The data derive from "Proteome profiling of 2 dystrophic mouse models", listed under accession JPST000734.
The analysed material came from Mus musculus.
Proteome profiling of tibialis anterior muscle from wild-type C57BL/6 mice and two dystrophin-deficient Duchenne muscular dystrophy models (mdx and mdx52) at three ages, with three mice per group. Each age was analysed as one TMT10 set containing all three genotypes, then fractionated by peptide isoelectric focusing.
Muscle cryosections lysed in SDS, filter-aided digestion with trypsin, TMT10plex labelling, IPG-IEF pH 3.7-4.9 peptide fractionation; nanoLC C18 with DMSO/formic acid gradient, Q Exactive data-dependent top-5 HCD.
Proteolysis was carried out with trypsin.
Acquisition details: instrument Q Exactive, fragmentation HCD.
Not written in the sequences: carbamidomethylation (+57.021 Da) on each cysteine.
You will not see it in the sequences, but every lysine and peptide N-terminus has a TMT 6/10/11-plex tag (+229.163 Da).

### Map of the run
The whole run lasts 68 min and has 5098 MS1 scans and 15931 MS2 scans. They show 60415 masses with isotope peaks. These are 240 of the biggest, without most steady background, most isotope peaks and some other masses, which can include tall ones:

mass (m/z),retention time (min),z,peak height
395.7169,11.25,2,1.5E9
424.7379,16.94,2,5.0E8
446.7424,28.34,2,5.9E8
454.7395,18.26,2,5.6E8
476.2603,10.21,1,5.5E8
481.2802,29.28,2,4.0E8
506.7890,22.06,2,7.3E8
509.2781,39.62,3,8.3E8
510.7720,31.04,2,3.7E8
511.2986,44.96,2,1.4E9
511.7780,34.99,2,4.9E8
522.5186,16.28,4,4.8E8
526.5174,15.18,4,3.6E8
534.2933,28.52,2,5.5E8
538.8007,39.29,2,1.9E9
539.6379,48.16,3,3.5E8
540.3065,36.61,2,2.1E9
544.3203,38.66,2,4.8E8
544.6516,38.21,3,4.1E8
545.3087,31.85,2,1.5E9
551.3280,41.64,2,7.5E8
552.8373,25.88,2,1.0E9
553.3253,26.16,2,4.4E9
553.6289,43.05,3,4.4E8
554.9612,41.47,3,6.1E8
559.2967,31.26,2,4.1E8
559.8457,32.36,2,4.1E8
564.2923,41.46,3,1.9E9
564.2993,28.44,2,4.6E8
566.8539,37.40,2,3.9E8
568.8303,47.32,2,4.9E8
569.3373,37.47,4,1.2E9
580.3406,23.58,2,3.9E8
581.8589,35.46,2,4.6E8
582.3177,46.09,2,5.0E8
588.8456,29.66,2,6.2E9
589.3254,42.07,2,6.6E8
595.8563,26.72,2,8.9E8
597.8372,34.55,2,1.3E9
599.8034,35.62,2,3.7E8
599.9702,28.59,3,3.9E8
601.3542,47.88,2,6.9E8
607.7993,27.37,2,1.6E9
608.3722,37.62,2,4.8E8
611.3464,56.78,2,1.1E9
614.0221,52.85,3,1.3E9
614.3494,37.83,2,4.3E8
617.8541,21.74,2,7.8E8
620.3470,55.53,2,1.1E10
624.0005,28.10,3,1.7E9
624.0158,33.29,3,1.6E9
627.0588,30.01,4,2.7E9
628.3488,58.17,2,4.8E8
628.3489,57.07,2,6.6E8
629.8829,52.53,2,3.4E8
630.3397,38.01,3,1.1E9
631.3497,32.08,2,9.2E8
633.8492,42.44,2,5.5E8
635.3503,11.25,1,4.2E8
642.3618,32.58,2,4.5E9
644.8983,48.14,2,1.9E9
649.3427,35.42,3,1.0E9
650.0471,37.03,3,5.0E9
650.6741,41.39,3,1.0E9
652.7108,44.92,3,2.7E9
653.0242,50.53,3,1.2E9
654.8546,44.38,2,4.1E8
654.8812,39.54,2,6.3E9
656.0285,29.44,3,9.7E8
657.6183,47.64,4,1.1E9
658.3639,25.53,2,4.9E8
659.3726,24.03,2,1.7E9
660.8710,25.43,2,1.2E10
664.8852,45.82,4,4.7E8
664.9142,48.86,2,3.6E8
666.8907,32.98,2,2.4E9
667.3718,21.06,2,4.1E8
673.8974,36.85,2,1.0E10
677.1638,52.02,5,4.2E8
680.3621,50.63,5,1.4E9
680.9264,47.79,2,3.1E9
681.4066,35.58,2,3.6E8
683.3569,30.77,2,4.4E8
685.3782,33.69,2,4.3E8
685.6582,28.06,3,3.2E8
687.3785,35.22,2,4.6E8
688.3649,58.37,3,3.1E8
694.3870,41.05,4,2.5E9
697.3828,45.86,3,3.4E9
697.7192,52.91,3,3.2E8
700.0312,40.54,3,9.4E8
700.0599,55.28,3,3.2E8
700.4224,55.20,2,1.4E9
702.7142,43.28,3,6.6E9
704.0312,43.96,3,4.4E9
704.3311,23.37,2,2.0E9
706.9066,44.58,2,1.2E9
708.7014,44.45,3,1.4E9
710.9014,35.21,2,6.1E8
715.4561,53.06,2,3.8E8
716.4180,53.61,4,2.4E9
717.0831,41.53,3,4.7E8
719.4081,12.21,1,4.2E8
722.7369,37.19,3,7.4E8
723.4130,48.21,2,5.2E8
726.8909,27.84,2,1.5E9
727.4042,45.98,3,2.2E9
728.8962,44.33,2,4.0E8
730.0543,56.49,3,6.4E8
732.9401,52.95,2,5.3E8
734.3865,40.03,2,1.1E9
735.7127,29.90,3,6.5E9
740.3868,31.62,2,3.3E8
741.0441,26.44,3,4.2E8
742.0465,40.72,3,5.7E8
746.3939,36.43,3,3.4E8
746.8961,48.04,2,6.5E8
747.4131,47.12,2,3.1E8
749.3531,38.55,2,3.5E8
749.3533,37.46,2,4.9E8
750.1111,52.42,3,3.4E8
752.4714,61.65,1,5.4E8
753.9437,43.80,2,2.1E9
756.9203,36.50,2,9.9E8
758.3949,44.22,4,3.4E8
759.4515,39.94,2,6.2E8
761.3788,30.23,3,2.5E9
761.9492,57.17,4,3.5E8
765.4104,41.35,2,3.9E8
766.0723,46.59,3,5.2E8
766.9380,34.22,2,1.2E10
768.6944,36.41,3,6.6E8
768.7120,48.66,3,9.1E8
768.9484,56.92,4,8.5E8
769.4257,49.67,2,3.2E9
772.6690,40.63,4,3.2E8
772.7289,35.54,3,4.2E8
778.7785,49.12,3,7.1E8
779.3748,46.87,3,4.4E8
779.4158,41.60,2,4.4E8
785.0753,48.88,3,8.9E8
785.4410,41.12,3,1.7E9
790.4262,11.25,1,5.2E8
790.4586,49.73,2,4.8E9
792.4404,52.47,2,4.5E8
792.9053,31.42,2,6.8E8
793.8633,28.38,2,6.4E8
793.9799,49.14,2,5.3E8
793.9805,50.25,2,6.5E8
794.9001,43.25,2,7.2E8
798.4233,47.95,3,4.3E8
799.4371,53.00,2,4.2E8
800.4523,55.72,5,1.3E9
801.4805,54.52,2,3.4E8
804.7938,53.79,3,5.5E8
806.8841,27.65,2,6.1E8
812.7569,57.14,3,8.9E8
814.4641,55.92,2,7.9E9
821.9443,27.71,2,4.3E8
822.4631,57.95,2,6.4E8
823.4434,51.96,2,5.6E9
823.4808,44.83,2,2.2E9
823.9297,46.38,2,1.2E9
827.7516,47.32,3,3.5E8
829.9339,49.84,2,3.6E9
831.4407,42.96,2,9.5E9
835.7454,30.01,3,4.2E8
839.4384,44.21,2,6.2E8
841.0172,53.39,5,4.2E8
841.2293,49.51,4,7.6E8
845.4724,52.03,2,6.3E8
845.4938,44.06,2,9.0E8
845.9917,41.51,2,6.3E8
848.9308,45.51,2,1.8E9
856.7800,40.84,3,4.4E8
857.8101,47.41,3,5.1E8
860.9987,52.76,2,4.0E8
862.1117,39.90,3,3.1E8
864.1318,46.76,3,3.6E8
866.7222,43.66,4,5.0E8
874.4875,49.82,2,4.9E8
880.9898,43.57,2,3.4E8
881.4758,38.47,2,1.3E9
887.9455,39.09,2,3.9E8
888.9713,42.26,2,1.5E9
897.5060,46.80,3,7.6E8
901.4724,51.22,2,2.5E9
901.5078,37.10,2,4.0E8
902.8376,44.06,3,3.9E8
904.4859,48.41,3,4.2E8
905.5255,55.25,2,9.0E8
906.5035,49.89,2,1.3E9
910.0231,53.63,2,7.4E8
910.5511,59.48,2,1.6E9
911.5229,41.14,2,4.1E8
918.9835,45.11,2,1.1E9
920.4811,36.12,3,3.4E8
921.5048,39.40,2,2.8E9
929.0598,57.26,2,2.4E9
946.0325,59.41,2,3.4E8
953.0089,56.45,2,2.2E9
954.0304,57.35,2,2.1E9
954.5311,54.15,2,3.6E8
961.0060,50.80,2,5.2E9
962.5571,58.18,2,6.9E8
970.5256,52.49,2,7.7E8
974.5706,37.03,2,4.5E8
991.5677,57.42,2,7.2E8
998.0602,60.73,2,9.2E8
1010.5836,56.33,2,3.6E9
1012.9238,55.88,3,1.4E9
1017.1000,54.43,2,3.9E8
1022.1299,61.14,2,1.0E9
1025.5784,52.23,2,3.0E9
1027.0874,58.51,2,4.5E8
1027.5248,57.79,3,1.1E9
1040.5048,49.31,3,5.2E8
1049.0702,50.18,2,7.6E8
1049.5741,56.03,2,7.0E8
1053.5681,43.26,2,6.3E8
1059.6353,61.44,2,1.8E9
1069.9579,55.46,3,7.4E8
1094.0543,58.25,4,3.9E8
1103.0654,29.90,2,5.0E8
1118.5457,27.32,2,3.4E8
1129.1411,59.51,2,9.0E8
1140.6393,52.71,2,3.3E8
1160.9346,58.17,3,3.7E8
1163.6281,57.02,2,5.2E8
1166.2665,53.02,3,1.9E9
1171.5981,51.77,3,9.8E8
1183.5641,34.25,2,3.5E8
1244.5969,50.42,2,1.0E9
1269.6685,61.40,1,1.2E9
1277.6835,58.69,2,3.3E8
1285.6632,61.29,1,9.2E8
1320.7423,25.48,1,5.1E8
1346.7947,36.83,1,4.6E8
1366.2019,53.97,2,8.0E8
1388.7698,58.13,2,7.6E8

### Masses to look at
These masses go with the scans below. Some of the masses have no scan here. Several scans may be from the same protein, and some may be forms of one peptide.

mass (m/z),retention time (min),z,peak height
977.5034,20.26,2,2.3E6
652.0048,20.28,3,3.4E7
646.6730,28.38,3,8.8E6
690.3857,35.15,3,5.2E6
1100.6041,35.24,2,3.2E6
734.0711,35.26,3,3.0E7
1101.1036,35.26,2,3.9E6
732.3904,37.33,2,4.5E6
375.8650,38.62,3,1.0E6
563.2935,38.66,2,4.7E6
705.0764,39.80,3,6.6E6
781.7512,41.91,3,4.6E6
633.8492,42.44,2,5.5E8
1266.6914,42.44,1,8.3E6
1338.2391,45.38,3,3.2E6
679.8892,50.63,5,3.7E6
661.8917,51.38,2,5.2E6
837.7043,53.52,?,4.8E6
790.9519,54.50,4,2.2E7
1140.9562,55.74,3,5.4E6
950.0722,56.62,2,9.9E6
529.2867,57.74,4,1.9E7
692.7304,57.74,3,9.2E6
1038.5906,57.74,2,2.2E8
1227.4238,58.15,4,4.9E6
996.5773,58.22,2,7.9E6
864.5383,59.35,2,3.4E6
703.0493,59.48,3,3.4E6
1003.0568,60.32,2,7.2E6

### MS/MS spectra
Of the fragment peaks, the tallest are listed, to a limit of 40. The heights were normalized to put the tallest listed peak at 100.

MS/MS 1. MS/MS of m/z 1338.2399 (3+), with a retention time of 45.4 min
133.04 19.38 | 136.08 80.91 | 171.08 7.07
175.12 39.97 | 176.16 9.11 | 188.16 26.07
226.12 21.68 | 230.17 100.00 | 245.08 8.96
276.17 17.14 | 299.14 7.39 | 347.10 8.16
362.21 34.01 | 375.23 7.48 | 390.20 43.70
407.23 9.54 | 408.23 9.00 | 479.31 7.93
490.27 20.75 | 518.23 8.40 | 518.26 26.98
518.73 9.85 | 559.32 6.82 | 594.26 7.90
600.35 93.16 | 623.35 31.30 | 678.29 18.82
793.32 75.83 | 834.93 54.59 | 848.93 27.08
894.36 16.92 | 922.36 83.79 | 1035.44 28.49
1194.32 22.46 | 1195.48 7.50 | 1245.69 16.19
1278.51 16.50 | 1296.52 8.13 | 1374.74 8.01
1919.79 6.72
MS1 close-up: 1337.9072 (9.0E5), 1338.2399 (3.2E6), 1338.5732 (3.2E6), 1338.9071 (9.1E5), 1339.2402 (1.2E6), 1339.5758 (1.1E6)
Proposed peptide: CQCDELCTYYQSCCADYMEQCKPQVTR with an M+1 precursor [98%]
From: Vitronectin (Vtn, P29788)
Assigned peaks:
175.12 y1
276.17 y2
375.23 y3
600.35 y5
479.31 y6²⁺
559.32 y7²⁺
1245.69 y8
623.35 y8²⁺
1374.74 y9
834.93 y11²⁺
390.20 b1
518.26 b2
678.29 b3
793.32 b4
922.36 b5
1035.44 b6
1195.48 b7
1296.52 b8
1278.51 b8-H2O
362.21 a1
490.27 a2
894.36 a5
226.12 internal PQ
245.08 internal DE
347.10 internal CAD
133.04 Imm-C(cam)
136.08 Imm-Y
230.17 whole tag

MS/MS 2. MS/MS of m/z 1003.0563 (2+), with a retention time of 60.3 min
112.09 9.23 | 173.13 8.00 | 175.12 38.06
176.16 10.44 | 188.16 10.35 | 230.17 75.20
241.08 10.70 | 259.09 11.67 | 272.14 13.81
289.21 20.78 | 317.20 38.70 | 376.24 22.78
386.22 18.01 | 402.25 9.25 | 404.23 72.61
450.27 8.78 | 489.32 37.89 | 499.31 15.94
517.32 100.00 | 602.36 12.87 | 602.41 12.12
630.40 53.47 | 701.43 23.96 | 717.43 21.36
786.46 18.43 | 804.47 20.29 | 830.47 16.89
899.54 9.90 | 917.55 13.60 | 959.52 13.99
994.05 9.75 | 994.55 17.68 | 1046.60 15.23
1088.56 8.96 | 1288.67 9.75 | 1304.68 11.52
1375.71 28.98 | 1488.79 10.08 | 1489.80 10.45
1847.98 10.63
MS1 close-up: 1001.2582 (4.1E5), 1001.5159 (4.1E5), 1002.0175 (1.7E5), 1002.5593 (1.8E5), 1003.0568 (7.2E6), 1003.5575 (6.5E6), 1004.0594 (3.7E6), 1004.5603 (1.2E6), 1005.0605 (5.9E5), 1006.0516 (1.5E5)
Proposed peptide: SSLISSLEEEVSILNR [99%]
From: Nuclear mitotic apparatus protein 1 (Numa1, E9Q7G0)
Assigned peaks:
175.12 y1
402.25 y3
602.36 y5
701.43 y6
830.47 y7
959.52 y8
1088.56 y9
1288.67 y11
1375.71 y12
1488.79 y13
317.20 b1
404.23 b2
517.32 b3
630.40 b4
717.43 b5
804.47 b6
917.55 b7
1046.60 b8
1304.68 b10
272.14 y2-NH3
386.22 b2-H2O
499.31 b3-H2O
786.46 b6-H2O
899.54 b7-H2O
289.21 a1
376.24 a2
489.32 a3
602.41 a4
994.05 parent-H2O²⁺
994.55 parent-NH3²⁺
241.08 internal EE-H2O
259.09 internal EE
112.09 Imm-R-NH3
230.17 whole tag
1489.80 y13+i

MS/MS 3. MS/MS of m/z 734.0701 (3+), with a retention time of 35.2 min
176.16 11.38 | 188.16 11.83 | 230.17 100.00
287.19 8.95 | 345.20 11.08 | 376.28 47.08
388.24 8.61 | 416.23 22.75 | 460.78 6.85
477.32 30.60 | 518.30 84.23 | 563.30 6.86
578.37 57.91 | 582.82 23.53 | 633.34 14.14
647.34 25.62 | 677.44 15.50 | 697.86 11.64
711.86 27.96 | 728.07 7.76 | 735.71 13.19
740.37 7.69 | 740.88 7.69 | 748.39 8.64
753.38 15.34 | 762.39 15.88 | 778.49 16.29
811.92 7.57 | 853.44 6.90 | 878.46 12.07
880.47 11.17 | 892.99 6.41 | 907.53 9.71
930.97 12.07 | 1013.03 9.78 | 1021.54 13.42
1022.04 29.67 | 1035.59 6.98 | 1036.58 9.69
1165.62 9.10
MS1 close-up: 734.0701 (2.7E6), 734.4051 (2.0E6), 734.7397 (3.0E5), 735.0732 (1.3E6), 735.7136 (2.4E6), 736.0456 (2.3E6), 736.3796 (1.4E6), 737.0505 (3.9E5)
Proposed peptide: GEFKDEEETVTTK [99%]
From: Clathrin interactor 1 (Clint1, Q99KN9)
Assigned peaks:
376.28 y1
477.32 y2
578.37 y3
677.44 y4
778.49 y5
907.53 y6
1036.58 y7
1165.62 y8
892.99 y11²⁺
287.19 b1
416.23 b2
563.30 b3
460.78 b4²⁺
1035.59 b5
518.30 b5²⁺
582.82 b6²⁺
647.34 b7²⁺
711.86 b8²⁺
762.39 b9²⁺
811.92 b10²⁺
753.38 b9-H2O²⁺
853.44 b11-H2O²⁺
388.24 a2
728.07 parent-H2O³⁺
230.17 whole tag

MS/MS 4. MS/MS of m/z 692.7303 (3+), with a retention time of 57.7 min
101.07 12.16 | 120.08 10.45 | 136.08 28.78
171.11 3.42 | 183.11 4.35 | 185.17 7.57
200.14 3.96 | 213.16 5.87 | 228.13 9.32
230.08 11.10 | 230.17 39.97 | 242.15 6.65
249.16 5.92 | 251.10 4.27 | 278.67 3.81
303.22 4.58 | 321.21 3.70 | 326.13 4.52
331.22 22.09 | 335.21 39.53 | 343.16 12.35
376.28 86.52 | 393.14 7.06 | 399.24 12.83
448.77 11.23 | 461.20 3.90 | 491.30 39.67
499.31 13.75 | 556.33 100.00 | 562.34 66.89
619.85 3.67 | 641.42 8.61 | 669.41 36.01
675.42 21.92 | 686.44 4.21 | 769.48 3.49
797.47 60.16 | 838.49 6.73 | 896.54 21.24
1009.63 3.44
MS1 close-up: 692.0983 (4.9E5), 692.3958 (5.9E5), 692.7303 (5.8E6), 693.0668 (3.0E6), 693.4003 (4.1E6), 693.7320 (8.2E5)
Proposed peptide: TPAGLQVLNDYLADK [99%]
From: Elongation factor 1-beta (Eef1b, O70251)
Assigned peaks:
376.28 y1
491.30 y2
562.34 y3
675.42 y4
838.49 y5
331.22 b1
499.31 b3
556.33 b4
669.41 b5
797.47 b6
896.54 b7
1009.63 b8
303.22 a1
641.42 a5
769.48 a6
171.11 internal GL
185.17 internal VL-CO
200.14 internal QV-CO
213.16 internal VL
228.13 internal QV
230.08 internal ND
242.15 internal LQ
343.16 internal LND
393.14 internal NDY
101.07 Imm-Q
136.08 Imm-Y
230.17 whole tag

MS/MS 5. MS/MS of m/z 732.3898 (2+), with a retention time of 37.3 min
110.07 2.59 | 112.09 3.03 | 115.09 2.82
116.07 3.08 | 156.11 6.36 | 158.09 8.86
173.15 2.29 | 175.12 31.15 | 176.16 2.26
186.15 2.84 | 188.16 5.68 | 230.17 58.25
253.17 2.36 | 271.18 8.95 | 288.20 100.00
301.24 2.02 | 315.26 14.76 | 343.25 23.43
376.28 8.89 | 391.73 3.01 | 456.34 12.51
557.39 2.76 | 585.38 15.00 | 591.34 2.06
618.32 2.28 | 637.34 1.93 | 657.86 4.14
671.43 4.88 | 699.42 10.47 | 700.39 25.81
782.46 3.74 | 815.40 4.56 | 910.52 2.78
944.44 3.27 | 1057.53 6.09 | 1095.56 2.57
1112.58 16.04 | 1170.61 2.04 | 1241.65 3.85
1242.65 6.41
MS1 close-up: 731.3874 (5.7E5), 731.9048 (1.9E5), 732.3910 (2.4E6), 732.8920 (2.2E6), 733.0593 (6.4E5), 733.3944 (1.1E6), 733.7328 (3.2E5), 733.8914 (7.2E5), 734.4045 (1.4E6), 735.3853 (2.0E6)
Proposed peptide: LLENM(ox)QSDLR [99%]
From: Protein MON2 homolog (Mon2, Q80TL7)
Assigned peaks:
175.12 y1
288.20 y2
618.32 y5
343.25 b1
456.34 b2
585.38 b3
699.42 b4
158.09 y1-NH3
271.18 y2-NH3
815.40 y7-CH4SO
944.44 y8-CH4SO
1057.53 y9-CH4SO
782.46 b5-CH4SO
910.52 b6-CH4SO
1112.58 b8-CH4SO
315.26 a1
557.39 a3
671.43 a4
700.39 parent-CH4SO²⁺
112.09 Imm-R-NH3
230.17 whole tag

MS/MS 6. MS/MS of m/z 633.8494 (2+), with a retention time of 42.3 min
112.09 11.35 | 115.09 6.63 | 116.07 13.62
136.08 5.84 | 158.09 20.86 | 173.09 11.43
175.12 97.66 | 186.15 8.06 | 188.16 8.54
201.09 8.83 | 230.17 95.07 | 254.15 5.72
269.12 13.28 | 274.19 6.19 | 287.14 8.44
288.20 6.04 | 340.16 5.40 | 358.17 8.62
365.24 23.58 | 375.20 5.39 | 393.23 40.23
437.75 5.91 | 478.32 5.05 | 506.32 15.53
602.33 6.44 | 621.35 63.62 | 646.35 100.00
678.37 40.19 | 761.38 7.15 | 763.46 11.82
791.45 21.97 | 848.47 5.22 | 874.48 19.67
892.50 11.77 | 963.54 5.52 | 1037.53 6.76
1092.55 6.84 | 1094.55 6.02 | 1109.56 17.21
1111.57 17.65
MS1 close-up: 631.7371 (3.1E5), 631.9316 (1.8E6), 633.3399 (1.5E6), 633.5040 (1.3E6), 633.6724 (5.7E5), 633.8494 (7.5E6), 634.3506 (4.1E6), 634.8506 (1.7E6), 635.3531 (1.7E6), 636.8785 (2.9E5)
Proposed peptide: YLDGLTAER [99%]
From: Keratin, type II cytoskeletal 2 epidermal (KRT2, P35908, Homo sapiens) (or a close relative), a common contaminant
Assigned peaks:
175.12 y1
375.20 y3
646.35 y6
761.38 y7
393.23 b1
506.32 b2
621.35 b3
678.37 b4
791.45 b5
892.50 b6
963.54 b7
158.09 y1-NH3
287.14 y2-NH3
358.17 y3-NH3
874.48 b6-H2O
365.24 a1
478.32 a2
763.46 a5
173.09 internal TA
201.09 internal AE
112.09 Imm-R-NH3
136.08 Imm-Y
230.17 whole tag

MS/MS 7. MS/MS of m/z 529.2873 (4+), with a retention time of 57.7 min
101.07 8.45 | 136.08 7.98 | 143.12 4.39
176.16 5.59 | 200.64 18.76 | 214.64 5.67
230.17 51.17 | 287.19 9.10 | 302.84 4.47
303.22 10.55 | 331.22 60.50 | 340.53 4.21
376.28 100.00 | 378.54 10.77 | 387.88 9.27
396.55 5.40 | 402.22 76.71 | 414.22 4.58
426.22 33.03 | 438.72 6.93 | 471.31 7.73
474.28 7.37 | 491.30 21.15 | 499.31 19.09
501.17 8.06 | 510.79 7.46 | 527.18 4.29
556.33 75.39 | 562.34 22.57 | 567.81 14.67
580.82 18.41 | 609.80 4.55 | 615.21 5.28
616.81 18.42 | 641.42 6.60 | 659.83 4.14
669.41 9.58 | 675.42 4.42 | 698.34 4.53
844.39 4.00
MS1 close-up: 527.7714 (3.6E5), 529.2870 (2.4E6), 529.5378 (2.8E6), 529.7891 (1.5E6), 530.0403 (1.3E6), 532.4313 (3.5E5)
Compared with scan 4, this peptide measures about 37.95 Da heavier. Shared peaks include that scan's b1, b3, b4, b5, y1, y2, y3 and y4.
Proposed peptide: TPAGLQVLNDYLADK plus a calcium ion in place of two protons (+37.947 Da), site not determined [90%]
From: Elongation factor 1-beta (Eef1b, O70251)
Assigned peaks:
376.28 y1
491.30 y2
562.34 y3
675.42 y4
609.80 y8²⁺
331.22 b1
499.31 b3
556.33 b4
669.41 b5
474.28 y2-NH3
303.22 a1
471.31 a3
641.42 a5
501.17 internal D(ca)YLA
101.07 Imm-Q
136.08 Imm-Y
230.17 whole tag

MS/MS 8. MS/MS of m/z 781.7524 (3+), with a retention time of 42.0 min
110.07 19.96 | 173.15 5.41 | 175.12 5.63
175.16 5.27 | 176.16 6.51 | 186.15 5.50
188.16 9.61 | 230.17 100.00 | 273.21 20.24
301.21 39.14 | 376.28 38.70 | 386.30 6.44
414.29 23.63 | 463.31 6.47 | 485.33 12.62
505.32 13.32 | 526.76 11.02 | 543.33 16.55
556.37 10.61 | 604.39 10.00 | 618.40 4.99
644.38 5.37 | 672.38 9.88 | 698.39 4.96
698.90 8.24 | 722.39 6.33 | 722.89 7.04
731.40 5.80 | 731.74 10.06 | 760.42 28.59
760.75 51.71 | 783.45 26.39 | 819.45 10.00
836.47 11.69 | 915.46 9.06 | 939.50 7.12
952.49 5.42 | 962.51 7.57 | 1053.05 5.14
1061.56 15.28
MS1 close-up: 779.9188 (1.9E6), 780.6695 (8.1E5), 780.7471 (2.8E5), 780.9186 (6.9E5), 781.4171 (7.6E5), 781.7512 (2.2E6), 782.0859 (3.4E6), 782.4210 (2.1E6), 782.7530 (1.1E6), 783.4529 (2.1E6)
Proposed peptide: ALEEM(ox)ESKDW(diox)LEK [90%]
From: E3 ubiquitin-protein ligase RNF14 (Rnf14, Q9JI90)
Assigned peaks:
376.28 y1
505.32 y2
618.40 y3
836.47 y4
698.39 y7²⁺
301.21 b1
414.29 b2
543.33 b3
672.38 b4
819.45 y4-NH3
273.21 a1
386.30 a2
644.38 a4
760.42 parent-CH4SO³⁺
230.17 whole tag
698.90 y7²⁺+i
760.75 parent-CH4SO³⁺+i

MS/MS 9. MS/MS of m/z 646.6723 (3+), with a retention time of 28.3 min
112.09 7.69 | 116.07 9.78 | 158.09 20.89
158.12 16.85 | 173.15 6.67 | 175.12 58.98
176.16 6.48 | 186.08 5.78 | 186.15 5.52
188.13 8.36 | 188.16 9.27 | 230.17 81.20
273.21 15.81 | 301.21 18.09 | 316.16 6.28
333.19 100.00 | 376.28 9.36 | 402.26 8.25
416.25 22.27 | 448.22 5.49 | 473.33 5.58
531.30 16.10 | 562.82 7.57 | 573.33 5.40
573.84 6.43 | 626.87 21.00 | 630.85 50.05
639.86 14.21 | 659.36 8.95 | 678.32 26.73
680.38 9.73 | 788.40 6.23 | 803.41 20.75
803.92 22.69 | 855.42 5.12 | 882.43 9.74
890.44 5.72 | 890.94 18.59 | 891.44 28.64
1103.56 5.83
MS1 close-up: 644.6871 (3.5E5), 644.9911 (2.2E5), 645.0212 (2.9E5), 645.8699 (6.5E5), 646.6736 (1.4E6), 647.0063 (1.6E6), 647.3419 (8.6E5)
Proposed peptide: ATEQEKDVMDSAR [99%]
From: Proteasome adapter and scaffold protein ECM29 (Ecpas, Q6PDI5)
Assigned peaks:
175.12 y1
333.19 y3
448.22 y4
678.32 y6
301.21 b1
402.26 b2
531.30 b3
659.36 b4
788.40 b5
573.33 b6²⁺
630.85 b7²⁺
680.38 b8²⁺
803.41 b10²⁺
158.09 y1-NH3
316.16 y3-NH3
273.21 a1
112.09 Imm-R-NH3
230.17 whole tag
573.84 b6²⁺+i
803.92 b10²⁺+i

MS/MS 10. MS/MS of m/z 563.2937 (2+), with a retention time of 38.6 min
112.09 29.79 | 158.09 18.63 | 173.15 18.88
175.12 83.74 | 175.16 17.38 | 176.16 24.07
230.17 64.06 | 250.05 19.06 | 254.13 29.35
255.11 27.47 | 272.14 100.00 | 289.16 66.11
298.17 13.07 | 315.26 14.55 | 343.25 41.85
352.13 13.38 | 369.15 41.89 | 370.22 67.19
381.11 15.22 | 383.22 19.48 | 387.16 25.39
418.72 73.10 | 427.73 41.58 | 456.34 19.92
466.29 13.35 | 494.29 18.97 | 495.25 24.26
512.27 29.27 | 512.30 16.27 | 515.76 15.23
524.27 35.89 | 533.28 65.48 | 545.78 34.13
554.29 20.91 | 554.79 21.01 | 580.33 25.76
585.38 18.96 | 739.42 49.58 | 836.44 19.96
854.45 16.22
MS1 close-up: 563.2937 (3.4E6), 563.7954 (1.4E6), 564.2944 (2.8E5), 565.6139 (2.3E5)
Proposed peptide: LLEVDNR + a calcium ion in place of two protons (+37.947 Da) (site open) [90%]
From: Cytochrome c oxidase subunit 2 (Mtco2, P00405)
Assigned peaks:
175.12 y1
289.16 y2
343.25 b1
456.34 b2
158.09 y1-NH3
272.14 y2-NH3
387.16 y3-NH3
315.26 a1
554.29 parent-H2O²⁺
554.79 parent-NH3²⁺
112.09 Imm-R-NH3
230.17 whole tag

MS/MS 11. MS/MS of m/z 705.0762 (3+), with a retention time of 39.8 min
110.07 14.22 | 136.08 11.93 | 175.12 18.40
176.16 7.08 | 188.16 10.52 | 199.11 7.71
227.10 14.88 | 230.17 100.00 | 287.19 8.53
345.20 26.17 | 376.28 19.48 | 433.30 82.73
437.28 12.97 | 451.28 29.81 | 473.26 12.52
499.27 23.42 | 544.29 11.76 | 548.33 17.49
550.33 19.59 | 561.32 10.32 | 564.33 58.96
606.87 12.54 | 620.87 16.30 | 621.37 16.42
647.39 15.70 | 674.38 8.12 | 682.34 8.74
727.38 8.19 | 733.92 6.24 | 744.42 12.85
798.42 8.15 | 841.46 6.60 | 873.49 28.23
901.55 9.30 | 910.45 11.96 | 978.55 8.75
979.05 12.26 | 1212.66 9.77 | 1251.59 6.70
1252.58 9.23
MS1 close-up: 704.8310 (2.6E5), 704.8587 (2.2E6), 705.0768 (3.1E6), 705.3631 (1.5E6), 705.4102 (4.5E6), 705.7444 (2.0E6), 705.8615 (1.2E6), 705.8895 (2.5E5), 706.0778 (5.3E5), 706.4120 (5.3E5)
Proposed peptide: DQAKPELPEVDGK [99%]
From: Smoothelin-like protein 1 (Smtnl1, Q99LM3)
Assigned peaks:
376.28 y1
433.30 y2
548.33 y3
647.39 y4
873.49 y6
1212.66 y9
345.20 b1
473.26 b2
544.29 b3
901.55 b4
451.28 b4²⁺
564.33 b6²⁺
620.87 b7²⁺
733.92 b9²⁺
199.11 internal PE-CO
227.10 internal PE
230.17 whole tag
621.37 b7²⁺+i

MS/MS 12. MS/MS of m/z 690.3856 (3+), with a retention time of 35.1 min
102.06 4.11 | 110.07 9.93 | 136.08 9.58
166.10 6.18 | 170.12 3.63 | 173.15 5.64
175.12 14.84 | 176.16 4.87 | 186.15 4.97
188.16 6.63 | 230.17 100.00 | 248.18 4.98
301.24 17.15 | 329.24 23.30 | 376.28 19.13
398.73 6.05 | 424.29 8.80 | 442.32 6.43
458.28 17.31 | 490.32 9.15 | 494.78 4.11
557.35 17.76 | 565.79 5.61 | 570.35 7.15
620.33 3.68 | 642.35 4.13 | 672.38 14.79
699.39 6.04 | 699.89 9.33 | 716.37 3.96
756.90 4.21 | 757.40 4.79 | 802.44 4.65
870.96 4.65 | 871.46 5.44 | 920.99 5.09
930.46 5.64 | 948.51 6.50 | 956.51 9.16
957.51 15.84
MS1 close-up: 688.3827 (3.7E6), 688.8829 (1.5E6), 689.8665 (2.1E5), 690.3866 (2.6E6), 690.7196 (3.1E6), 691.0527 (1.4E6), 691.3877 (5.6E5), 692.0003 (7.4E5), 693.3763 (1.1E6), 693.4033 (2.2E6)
Proposed peptide: VIDDEEYEKNK [99%]
From: Sodium/calcium exchanger 1 (Slc8a1, P70414)
Assigned peaks:
376.28 y1
490.32 y2
424.29 y3²⁺
570.35 y5²⁺
699.39 y7²⁺
756.90 y8²⁺
870.96 y10²⁺
329.24 b1
442.32 b2
557.35 b3
672.38 b4
930.46 b6
301.24 a1
102.06 Imm-E
136.08 Imm-Y
230.17 whole tag
699.89 y7²⁺+i
757.40 y8²⁺+i
871.46 y10²⁺+i

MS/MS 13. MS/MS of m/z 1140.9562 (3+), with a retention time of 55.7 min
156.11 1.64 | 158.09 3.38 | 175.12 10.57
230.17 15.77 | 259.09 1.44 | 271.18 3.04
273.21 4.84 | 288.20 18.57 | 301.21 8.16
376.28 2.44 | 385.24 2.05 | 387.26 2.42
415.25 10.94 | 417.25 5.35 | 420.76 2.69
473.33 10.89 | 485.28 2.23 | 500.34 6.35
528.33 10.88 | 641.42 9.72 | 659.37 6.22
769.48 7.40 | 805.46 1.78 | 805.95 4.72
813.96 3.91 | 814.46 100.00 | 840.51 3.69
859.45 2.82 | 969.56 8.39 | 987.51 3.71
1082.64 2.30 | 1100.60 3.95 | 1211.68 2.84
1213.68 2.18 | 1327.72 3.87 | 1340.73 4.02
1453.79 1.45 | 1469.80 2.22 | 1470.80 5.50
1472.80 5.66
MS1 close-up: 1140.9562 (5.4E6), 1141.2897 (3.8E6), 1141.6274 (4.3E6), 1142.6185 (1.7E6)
Proposed peptide: GEKAPSQEPASTGKSGSPDM(ox)VDSPK with an M+1 precursor [45%]; GEKAP(ox)SQEPASTGKSGSPDMVDSPK with an M+1 precursor [5%]; GEKAPSQEP(ox)ASTGKSGSPDMVDSPK with an M+1 precursor [5%]; another sequence or form [45%]
The fragments leave the site open.
From: Unconventional myosin-XVIIIa (Myo18a, A0A4Y5WWJ7), if the peptide is right
Assigned peaks (top candidate):
376.28 y1
473.33 y2
387.26 b3²⁺
1453.79 b10
1100.60 b16²⁺
230.17 whole tag

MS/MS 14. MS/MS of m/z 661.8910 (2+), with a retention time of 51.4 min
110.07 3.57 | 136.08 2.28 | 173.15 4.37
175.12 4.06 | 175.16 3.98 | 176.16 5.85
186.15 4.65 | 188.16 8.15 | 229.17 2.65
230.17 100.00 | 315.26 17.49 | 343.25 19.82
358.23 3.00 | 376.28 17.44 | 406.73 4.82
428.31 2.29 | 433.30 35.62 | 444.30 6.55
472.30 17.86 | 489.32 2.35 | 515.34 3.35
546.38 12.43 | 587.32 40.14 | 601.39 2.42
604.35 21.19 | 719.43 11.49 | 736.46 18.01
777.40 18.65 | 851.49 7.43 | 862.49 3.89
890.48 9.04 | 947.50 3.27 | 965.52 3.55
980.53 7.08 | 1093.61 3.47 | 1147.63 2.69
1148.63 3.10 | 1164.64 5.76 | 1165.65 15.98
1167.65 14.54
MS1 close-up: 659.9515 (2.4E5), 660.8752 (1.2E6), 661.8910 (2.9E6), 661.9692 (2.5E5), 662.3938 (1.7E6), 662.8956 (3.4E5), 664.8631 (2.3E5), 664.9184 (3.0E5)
Proposed peptide: LEDW(kyn)LGK [90%]
From: Methionine--tRNA ligase, cytoplasmic (Mars1, E9QB02)
Assigned peaks:
376.28 y1
433.30 y2
546.38 y3
736.46 y4
851.49 y5
980.53 y6
343.25 b1
472.30 b2
587.32 b3
777.40 b4
890.48 b5
947.50 b6
719.43 y4-NH3
315.26 a1
444.30 a2
862.49 a5
230.17 whole tag

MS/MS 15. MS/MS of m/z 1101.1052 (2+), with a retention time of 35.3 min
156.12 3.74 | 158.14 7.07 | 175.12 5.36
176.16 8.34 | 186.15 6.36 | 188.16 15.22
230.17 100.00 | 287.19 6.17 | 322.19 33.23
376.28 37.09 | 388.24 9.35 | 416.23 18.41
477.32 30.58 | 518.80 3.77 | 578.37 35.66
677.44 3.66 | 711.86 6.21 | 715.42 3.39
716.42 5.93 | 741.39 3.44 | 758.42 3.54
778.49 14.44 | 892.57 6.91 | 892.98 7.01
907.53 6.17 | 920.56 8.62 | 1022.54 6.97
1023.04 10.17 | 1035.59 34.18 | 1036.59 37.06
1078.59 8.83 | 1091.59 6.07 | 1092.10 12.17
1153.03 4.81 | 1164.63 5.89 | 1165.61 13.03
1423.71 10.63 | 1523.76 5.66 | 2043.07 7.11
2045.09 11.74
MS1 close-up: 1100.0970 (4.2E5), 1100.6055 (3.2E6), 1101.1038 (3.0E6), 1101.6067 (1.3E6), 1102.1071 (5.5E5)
Proposed peptide: GEFKDEEETVTTK with an M+1 precursor [99%]
From: Clathrin interactor 1 (Clint1, Q99KN9)
Assigned peaks:
376.28 y1
477.32 y2
578.37 y3
677.44 y4
778.49 y5
907.53 y6
1165.61 y8
892.98 y11²⁺
287.19 b1
416.23 b2
920.56 b4
1035.59 b5
1164.63 b6
711.86 b8²⁺
1523.76 b9
388.24 a2
892.57 a4
1091.59 parent-H2O²⁺
230.17 whole tag
1036.59 b5+i
1092.10 parent-H2O²⁺+i

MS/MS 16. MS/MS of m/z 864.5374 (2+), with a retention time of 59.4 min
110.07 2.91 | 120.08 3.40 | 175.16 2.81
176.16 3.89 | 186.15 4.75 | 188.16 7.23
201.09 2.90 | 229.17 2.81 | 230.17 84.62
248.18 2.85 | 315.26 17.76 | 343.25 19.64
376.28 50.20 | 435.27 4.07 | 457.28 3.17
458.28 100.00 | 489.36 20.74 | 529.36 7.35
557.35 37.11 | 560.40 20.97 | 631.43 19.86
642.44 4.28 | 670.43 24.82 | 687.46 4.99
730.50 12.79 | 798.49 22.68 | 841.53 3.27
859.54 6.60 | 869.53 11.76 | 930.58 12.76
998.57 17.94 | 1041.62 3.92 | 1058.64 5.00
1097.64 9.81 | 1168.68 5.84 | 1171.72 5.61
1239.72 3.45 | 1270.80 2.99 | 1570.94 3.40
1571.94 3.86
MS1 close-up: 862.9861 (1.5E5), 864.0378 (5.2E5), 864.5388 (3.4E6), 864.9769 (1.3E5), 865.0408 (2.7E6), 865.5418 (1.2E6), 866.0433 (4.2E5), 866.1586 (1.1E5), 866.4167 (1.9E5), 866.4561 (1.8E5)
Proposed peptide: IDVLQAEVAALK [99%]
From: Rab-3A-interacting protein (Rab3ip, Q68EF0)
Assigned peaks:
376.28 y1
489.36 y2
560.40 y3
631.43 y4
730.50 y5
859.54 y6
930.58 y7
1058.64 y8
1171.72 y9
1270.80 y10
343.25 b1
458.28 b2
557.35 b3
670.43 b4
798.49 b5
869.53 b6
998.57 b7
1097.64 b8
1168.68 b9
1239.72 b10
841.53 y6-H2O
457.28 y7-NH3²⁺
1041.62 y8-NH3
315.26 a1
529.36 a3
642.44 a4
201.09 internal AE
230.17 whole tag

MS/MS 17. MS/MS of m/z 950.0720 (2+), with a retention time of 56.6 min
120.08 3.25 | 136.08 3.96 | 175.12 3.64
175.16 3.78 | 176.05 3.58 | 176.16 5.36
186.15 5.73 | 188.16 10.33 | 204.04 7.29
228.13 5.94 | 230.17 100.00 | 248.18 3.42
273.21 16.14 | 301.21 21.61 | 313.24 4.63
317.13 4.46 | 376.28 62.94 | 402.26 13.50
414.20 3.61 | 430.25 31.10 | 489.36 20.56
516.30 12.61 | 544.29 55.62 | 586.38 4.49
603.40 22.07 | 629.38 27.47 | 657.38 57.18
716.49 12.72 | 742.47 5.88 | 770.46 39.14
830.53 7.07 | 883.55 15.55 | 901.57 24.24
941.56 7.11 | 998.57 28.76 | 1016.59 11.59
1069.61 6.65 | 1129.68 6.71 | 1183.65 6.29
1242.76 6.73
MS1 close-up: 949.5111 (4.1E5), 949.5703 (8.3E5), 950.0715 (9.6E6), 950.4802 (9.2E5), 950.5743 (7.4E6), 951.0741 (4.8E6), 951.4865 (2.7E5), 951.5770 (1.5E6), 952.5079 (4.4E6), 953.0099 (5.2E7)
Proposed peptide: AENLLLDANLNIK [99%]
From: Serine/threonine-protein kinase SIK3 (Sik3, Q6P4S6)
Assigned peaks:
376.28 y1
489.36 y2
603.40 y3
716.49 y4
830.53 y5
901.57 y6
1016.59 y7
1129.68 y8
1242.76 y9
301.21 b1
430.25 b2
544.29 b3
657.38 b4
770.46 b5
883.55 b6
998.57 b7
1069.61 b8
1183.65 b9
586.38 y3-NH3
273.21 a1
402.26 a2
516.30 a3
629.38 a4
742.47 a5
941.56 parent-NH3²⁺
228.13 internal NL
414.20 internal LDAN
230.17 whole tag

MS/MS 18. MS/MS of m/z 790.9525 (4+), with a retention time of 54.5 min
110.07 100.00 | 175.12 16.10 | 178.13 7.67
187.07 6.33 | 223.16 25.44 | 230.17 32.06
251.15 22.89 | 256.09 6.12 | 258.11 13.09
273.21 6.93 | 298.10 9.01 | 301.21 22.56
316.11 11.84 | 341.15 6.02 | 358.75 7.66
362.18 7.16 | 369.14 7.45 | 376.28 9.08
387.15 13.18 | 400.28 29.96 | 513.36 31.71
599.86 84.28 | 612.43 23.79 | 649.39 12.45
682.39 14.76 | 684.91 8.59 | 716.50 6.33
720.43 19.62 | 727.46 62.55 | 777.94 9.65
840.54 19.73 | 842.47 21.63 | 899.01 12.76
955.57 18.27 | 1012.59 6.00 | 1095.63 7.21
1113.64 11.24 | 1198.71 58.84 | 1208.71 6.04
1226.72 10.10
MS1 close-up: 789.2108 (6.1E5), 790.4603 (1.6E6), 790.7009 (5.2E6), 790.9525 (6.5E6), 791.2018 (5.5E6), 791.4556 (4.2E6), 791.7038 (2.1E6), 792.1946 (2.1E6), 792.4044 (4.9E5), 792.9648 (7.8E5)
Proposed peptide: AVLVDLN(deam)GTLHIEDAAVPGAQEALKR with an M+1 precursor [90%]
From: Haloacid dehalogenase-like hydrolase domain-containing protein 2 (Hdhd2, Q3UGR5)
Assigned peaks:
175.12 y1
716.50 y4
358.75 y4²⁺
1198.71 y9
599.86 y9²⁺
649.39 y10²⁺
684.91 y11²⁺
720.43 y12²⁺
777.94 y13²⁺
842.47 y14²⁺
899.01 y15²⁺
301.21 b1
400.28 b2
513.36 b3
612.43 b4
727.46 b5
840.54 b6
955.57 b7
1012.59 b8
1113.64 b9
1226.72 b10
682.39 b11²⁺
1095.63 b9-H2O
1208.71 b10-H2O
273.21 a1
187.07 internal DA
223.16 internal LH-CO
251.15 internal LH
258.11 internal QE
298.10 internal EDA-H2O
316.11 internal EDA
387.15 internal EDAA
110.07 Imm-H
230.17 whole tag

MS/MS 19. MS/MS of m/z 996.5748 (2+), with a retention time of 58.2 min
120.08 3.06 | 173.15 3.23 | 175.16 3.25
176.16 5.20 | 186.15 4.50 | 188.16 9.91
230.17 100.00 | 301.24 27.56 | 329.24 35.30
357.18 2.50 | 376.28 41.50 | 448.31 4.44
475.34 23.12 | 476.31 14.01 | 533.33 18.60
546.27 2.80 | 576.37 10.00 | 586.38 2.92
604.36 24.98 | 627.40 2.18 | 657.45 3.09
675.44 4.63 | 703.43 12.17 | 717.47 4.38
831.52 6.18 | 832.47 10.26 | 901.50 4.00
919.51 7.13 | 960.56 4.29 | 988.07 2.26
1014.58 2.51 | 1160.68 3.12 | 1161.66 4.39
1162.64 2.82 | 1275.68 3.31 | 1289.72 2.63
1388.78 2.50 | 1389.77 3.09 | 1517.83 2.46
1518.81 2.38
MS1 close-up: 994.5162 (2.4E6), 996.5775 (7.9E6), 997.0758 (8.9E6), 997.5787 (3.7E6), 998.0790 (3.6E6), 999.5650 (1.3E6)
Proposed peptide: VFGAVESLENLEVK [99%]
From: Nuclear pore membrane glycoprotein 210 (Nup210, Q9QY81)
Assigned peaks:
376.28 y1
475.34 y2
717.47 y4
831.52 y5
960.56 y6
1160.68 y8
1289.72 y9
329.24 b1
476.31 b2
533.33 b3
604.36 b4
703.43 b5
832.47 b6
919.51 b7
1275.68 b10
586.38 y3-H2O
901.50 b7-H2O
1014.58 b8-H2O
301.24 a1
448.31 a2
576.37 a4
675.44 a5
988.07 parent-NH3²⁺
357.18 internal LEN
120.08 Imm-F
230.17 whole tag

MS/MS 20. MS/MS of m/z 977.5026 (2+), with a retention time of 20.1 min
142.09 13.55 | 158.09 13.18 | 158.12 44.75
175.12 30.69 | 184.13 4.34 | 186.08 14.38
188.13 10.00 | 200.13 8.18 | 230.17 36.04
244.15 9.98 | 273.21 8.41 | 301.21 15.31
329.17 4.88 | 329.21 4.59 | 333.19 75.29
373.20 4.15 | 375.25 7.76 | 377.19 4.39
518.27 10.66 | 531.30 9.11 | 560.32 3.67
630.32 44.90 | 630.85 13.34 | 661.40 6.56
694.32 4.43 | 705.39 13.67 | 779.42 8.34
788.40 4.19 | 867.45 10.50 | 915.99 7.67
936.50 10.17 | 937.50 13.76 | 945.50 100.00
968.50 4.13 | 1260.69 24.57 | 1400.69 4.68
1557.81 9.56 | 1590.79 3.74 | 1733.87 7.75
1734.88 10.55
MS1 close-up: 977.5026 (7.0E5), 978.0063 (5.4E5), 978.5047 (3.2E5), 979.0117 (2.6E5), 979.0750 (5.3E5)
Compared with scan 9, the neutral mass is about 16.00 Da heavier. Shared peaks include that scan's b1, b3, b5, b7²⁺, y1 and y3. Shifted by that mass: scan 9's y6 to 694.32.
Proposed peptide: ATEQEKDVM(ox)DSAR [99%]
From: Proteasome adapter and scaffold protein ECM29 (Ecpas, Q6PDI5)
Assigned peaks:
175.12 y1
333.19 y3
694.32 y6
301.21 b1
531.30 b3
788.40 b5
1260.69 b7
630.85 b7²⁺
158.09 y1-NH3
630.32 y6-CH4SO
1557.81 b10-CH4SO
273.21 a1
945.50 parent-CH4SO²⁺
968.50 parent-H2O²⁺
230.17 whole tag

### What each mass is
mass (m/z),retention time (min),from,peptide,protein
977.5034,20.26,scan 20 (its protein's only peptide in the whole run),ATEQEKDVM(ox)DSAR,Ecpas (rests on one peptide)
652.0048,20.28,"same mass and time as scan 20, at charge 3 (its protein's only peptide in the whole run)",ATEQEKDVM(ox)DSAR,Ecpas (rests on one peptide)
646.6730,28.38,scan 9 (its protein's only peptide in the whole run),ATEQEKDVMDSAR,Ecpas (rests on one peptide)
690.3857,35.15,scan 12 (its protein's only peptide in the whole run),VIDDEEYEKNK,Slc8a1 (rests on one peptide)
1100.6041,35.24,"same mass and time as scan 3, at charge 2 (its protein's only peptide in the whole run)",GEFKDEEETVTTK,Clint1 (rests on one peptide)
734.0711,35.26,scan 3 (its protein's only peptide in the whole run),GEFKDEEETVTTK,Clint1 (rests on one peptide)
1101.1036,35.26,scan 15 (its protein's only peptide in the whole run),GEFKDEEETVTTK with an M+1 precursor,Clint1 (rests on one peptide)
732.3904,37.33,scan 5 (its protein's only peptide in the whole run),LLENM(ox)QSDLR,Mon2 (rests on one peptide)
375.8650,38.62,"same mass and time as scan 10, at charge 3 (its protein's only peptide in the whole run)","LLEVDNR, carrying a calcium ion in place of two protons (+37.947 Da) at an undetermined site",Mtco2 (rests on one peptide)
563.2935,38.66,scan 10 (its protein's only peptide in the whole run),"LLEVDNR plus a calcium ion in place of two protons (+37.947 Da), site not determined",Mtco2 (rests on one peptide)
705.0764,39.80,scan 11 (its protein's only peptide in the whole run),DQAKPELPEVDGK,Smtnl1 (rests on one peptide)
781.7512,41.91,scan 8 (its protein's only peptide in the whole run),ALEEM(ox)ESKDW(diox)LEK,Rnf14 (rests on one peptide)
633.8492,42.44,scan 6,YLDGLTAER,"KRT2 of Homo sapiens (or a close relative), a contaminant"
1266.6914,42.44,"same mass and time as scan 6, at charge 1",YLDGLTAER,"KRT2 of Homo sapiens (or a close relative), a contaminant"
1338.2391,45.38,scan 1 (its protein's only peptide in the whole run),CQCDELCTYYQSCCADYMEQCKPQVTR with an M+1 precursor,Vtn (rests on one peptide)
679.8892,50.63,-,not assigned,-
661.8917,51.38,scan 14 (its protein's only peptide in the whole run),LEDW(kyn)LGK,Mars1 (rests on one peptide)
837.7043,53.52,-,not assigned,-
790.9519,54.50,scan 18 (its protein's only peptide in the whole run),AVLVDLN(deam)GTLHIEDAAVPGAQEALKR with an M+1 precursor,Hdhd2 (rests on one peptide)
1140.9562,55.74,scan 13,GEKAPSQEPASTGKSGSPDM(ox)VDSPK with an M+1 precursor (only a guess),"Myo18a, if the peptide is right"
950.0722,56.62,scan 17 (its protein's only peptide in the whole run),AENLLLDANLNIK,Sik3 (rests on one peptide)
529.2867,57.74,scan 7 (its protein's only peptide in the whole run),"TPAGLQVLNDYLADK plus a calcium ion in place of two protons (+37.947 Da), site not determined",Eef1b (rests on one peptide)
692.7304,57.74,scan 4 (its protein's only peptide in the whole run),TPAGLQVLNDYLADK,Eef1b (rests on one peptide)
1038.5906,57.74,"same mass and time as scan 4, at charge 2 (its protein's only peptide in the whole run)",TPAGLQVLNDYLADK,Eef1b (rests on one peptide)
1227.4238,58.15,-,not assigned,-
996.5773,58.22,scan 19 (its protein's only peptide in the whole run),VFGAVESLENLEVK,Nup210 (rests on one peptide)
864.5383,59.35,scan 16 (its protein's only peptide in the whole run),IDVLQAEVAALK,Rab3ip (rests on one peptide)
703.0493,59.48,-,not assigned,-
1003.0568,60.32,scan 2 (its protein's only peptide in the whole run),SSLISSLEEEVSILNR,Numa1 (rests on one peptide)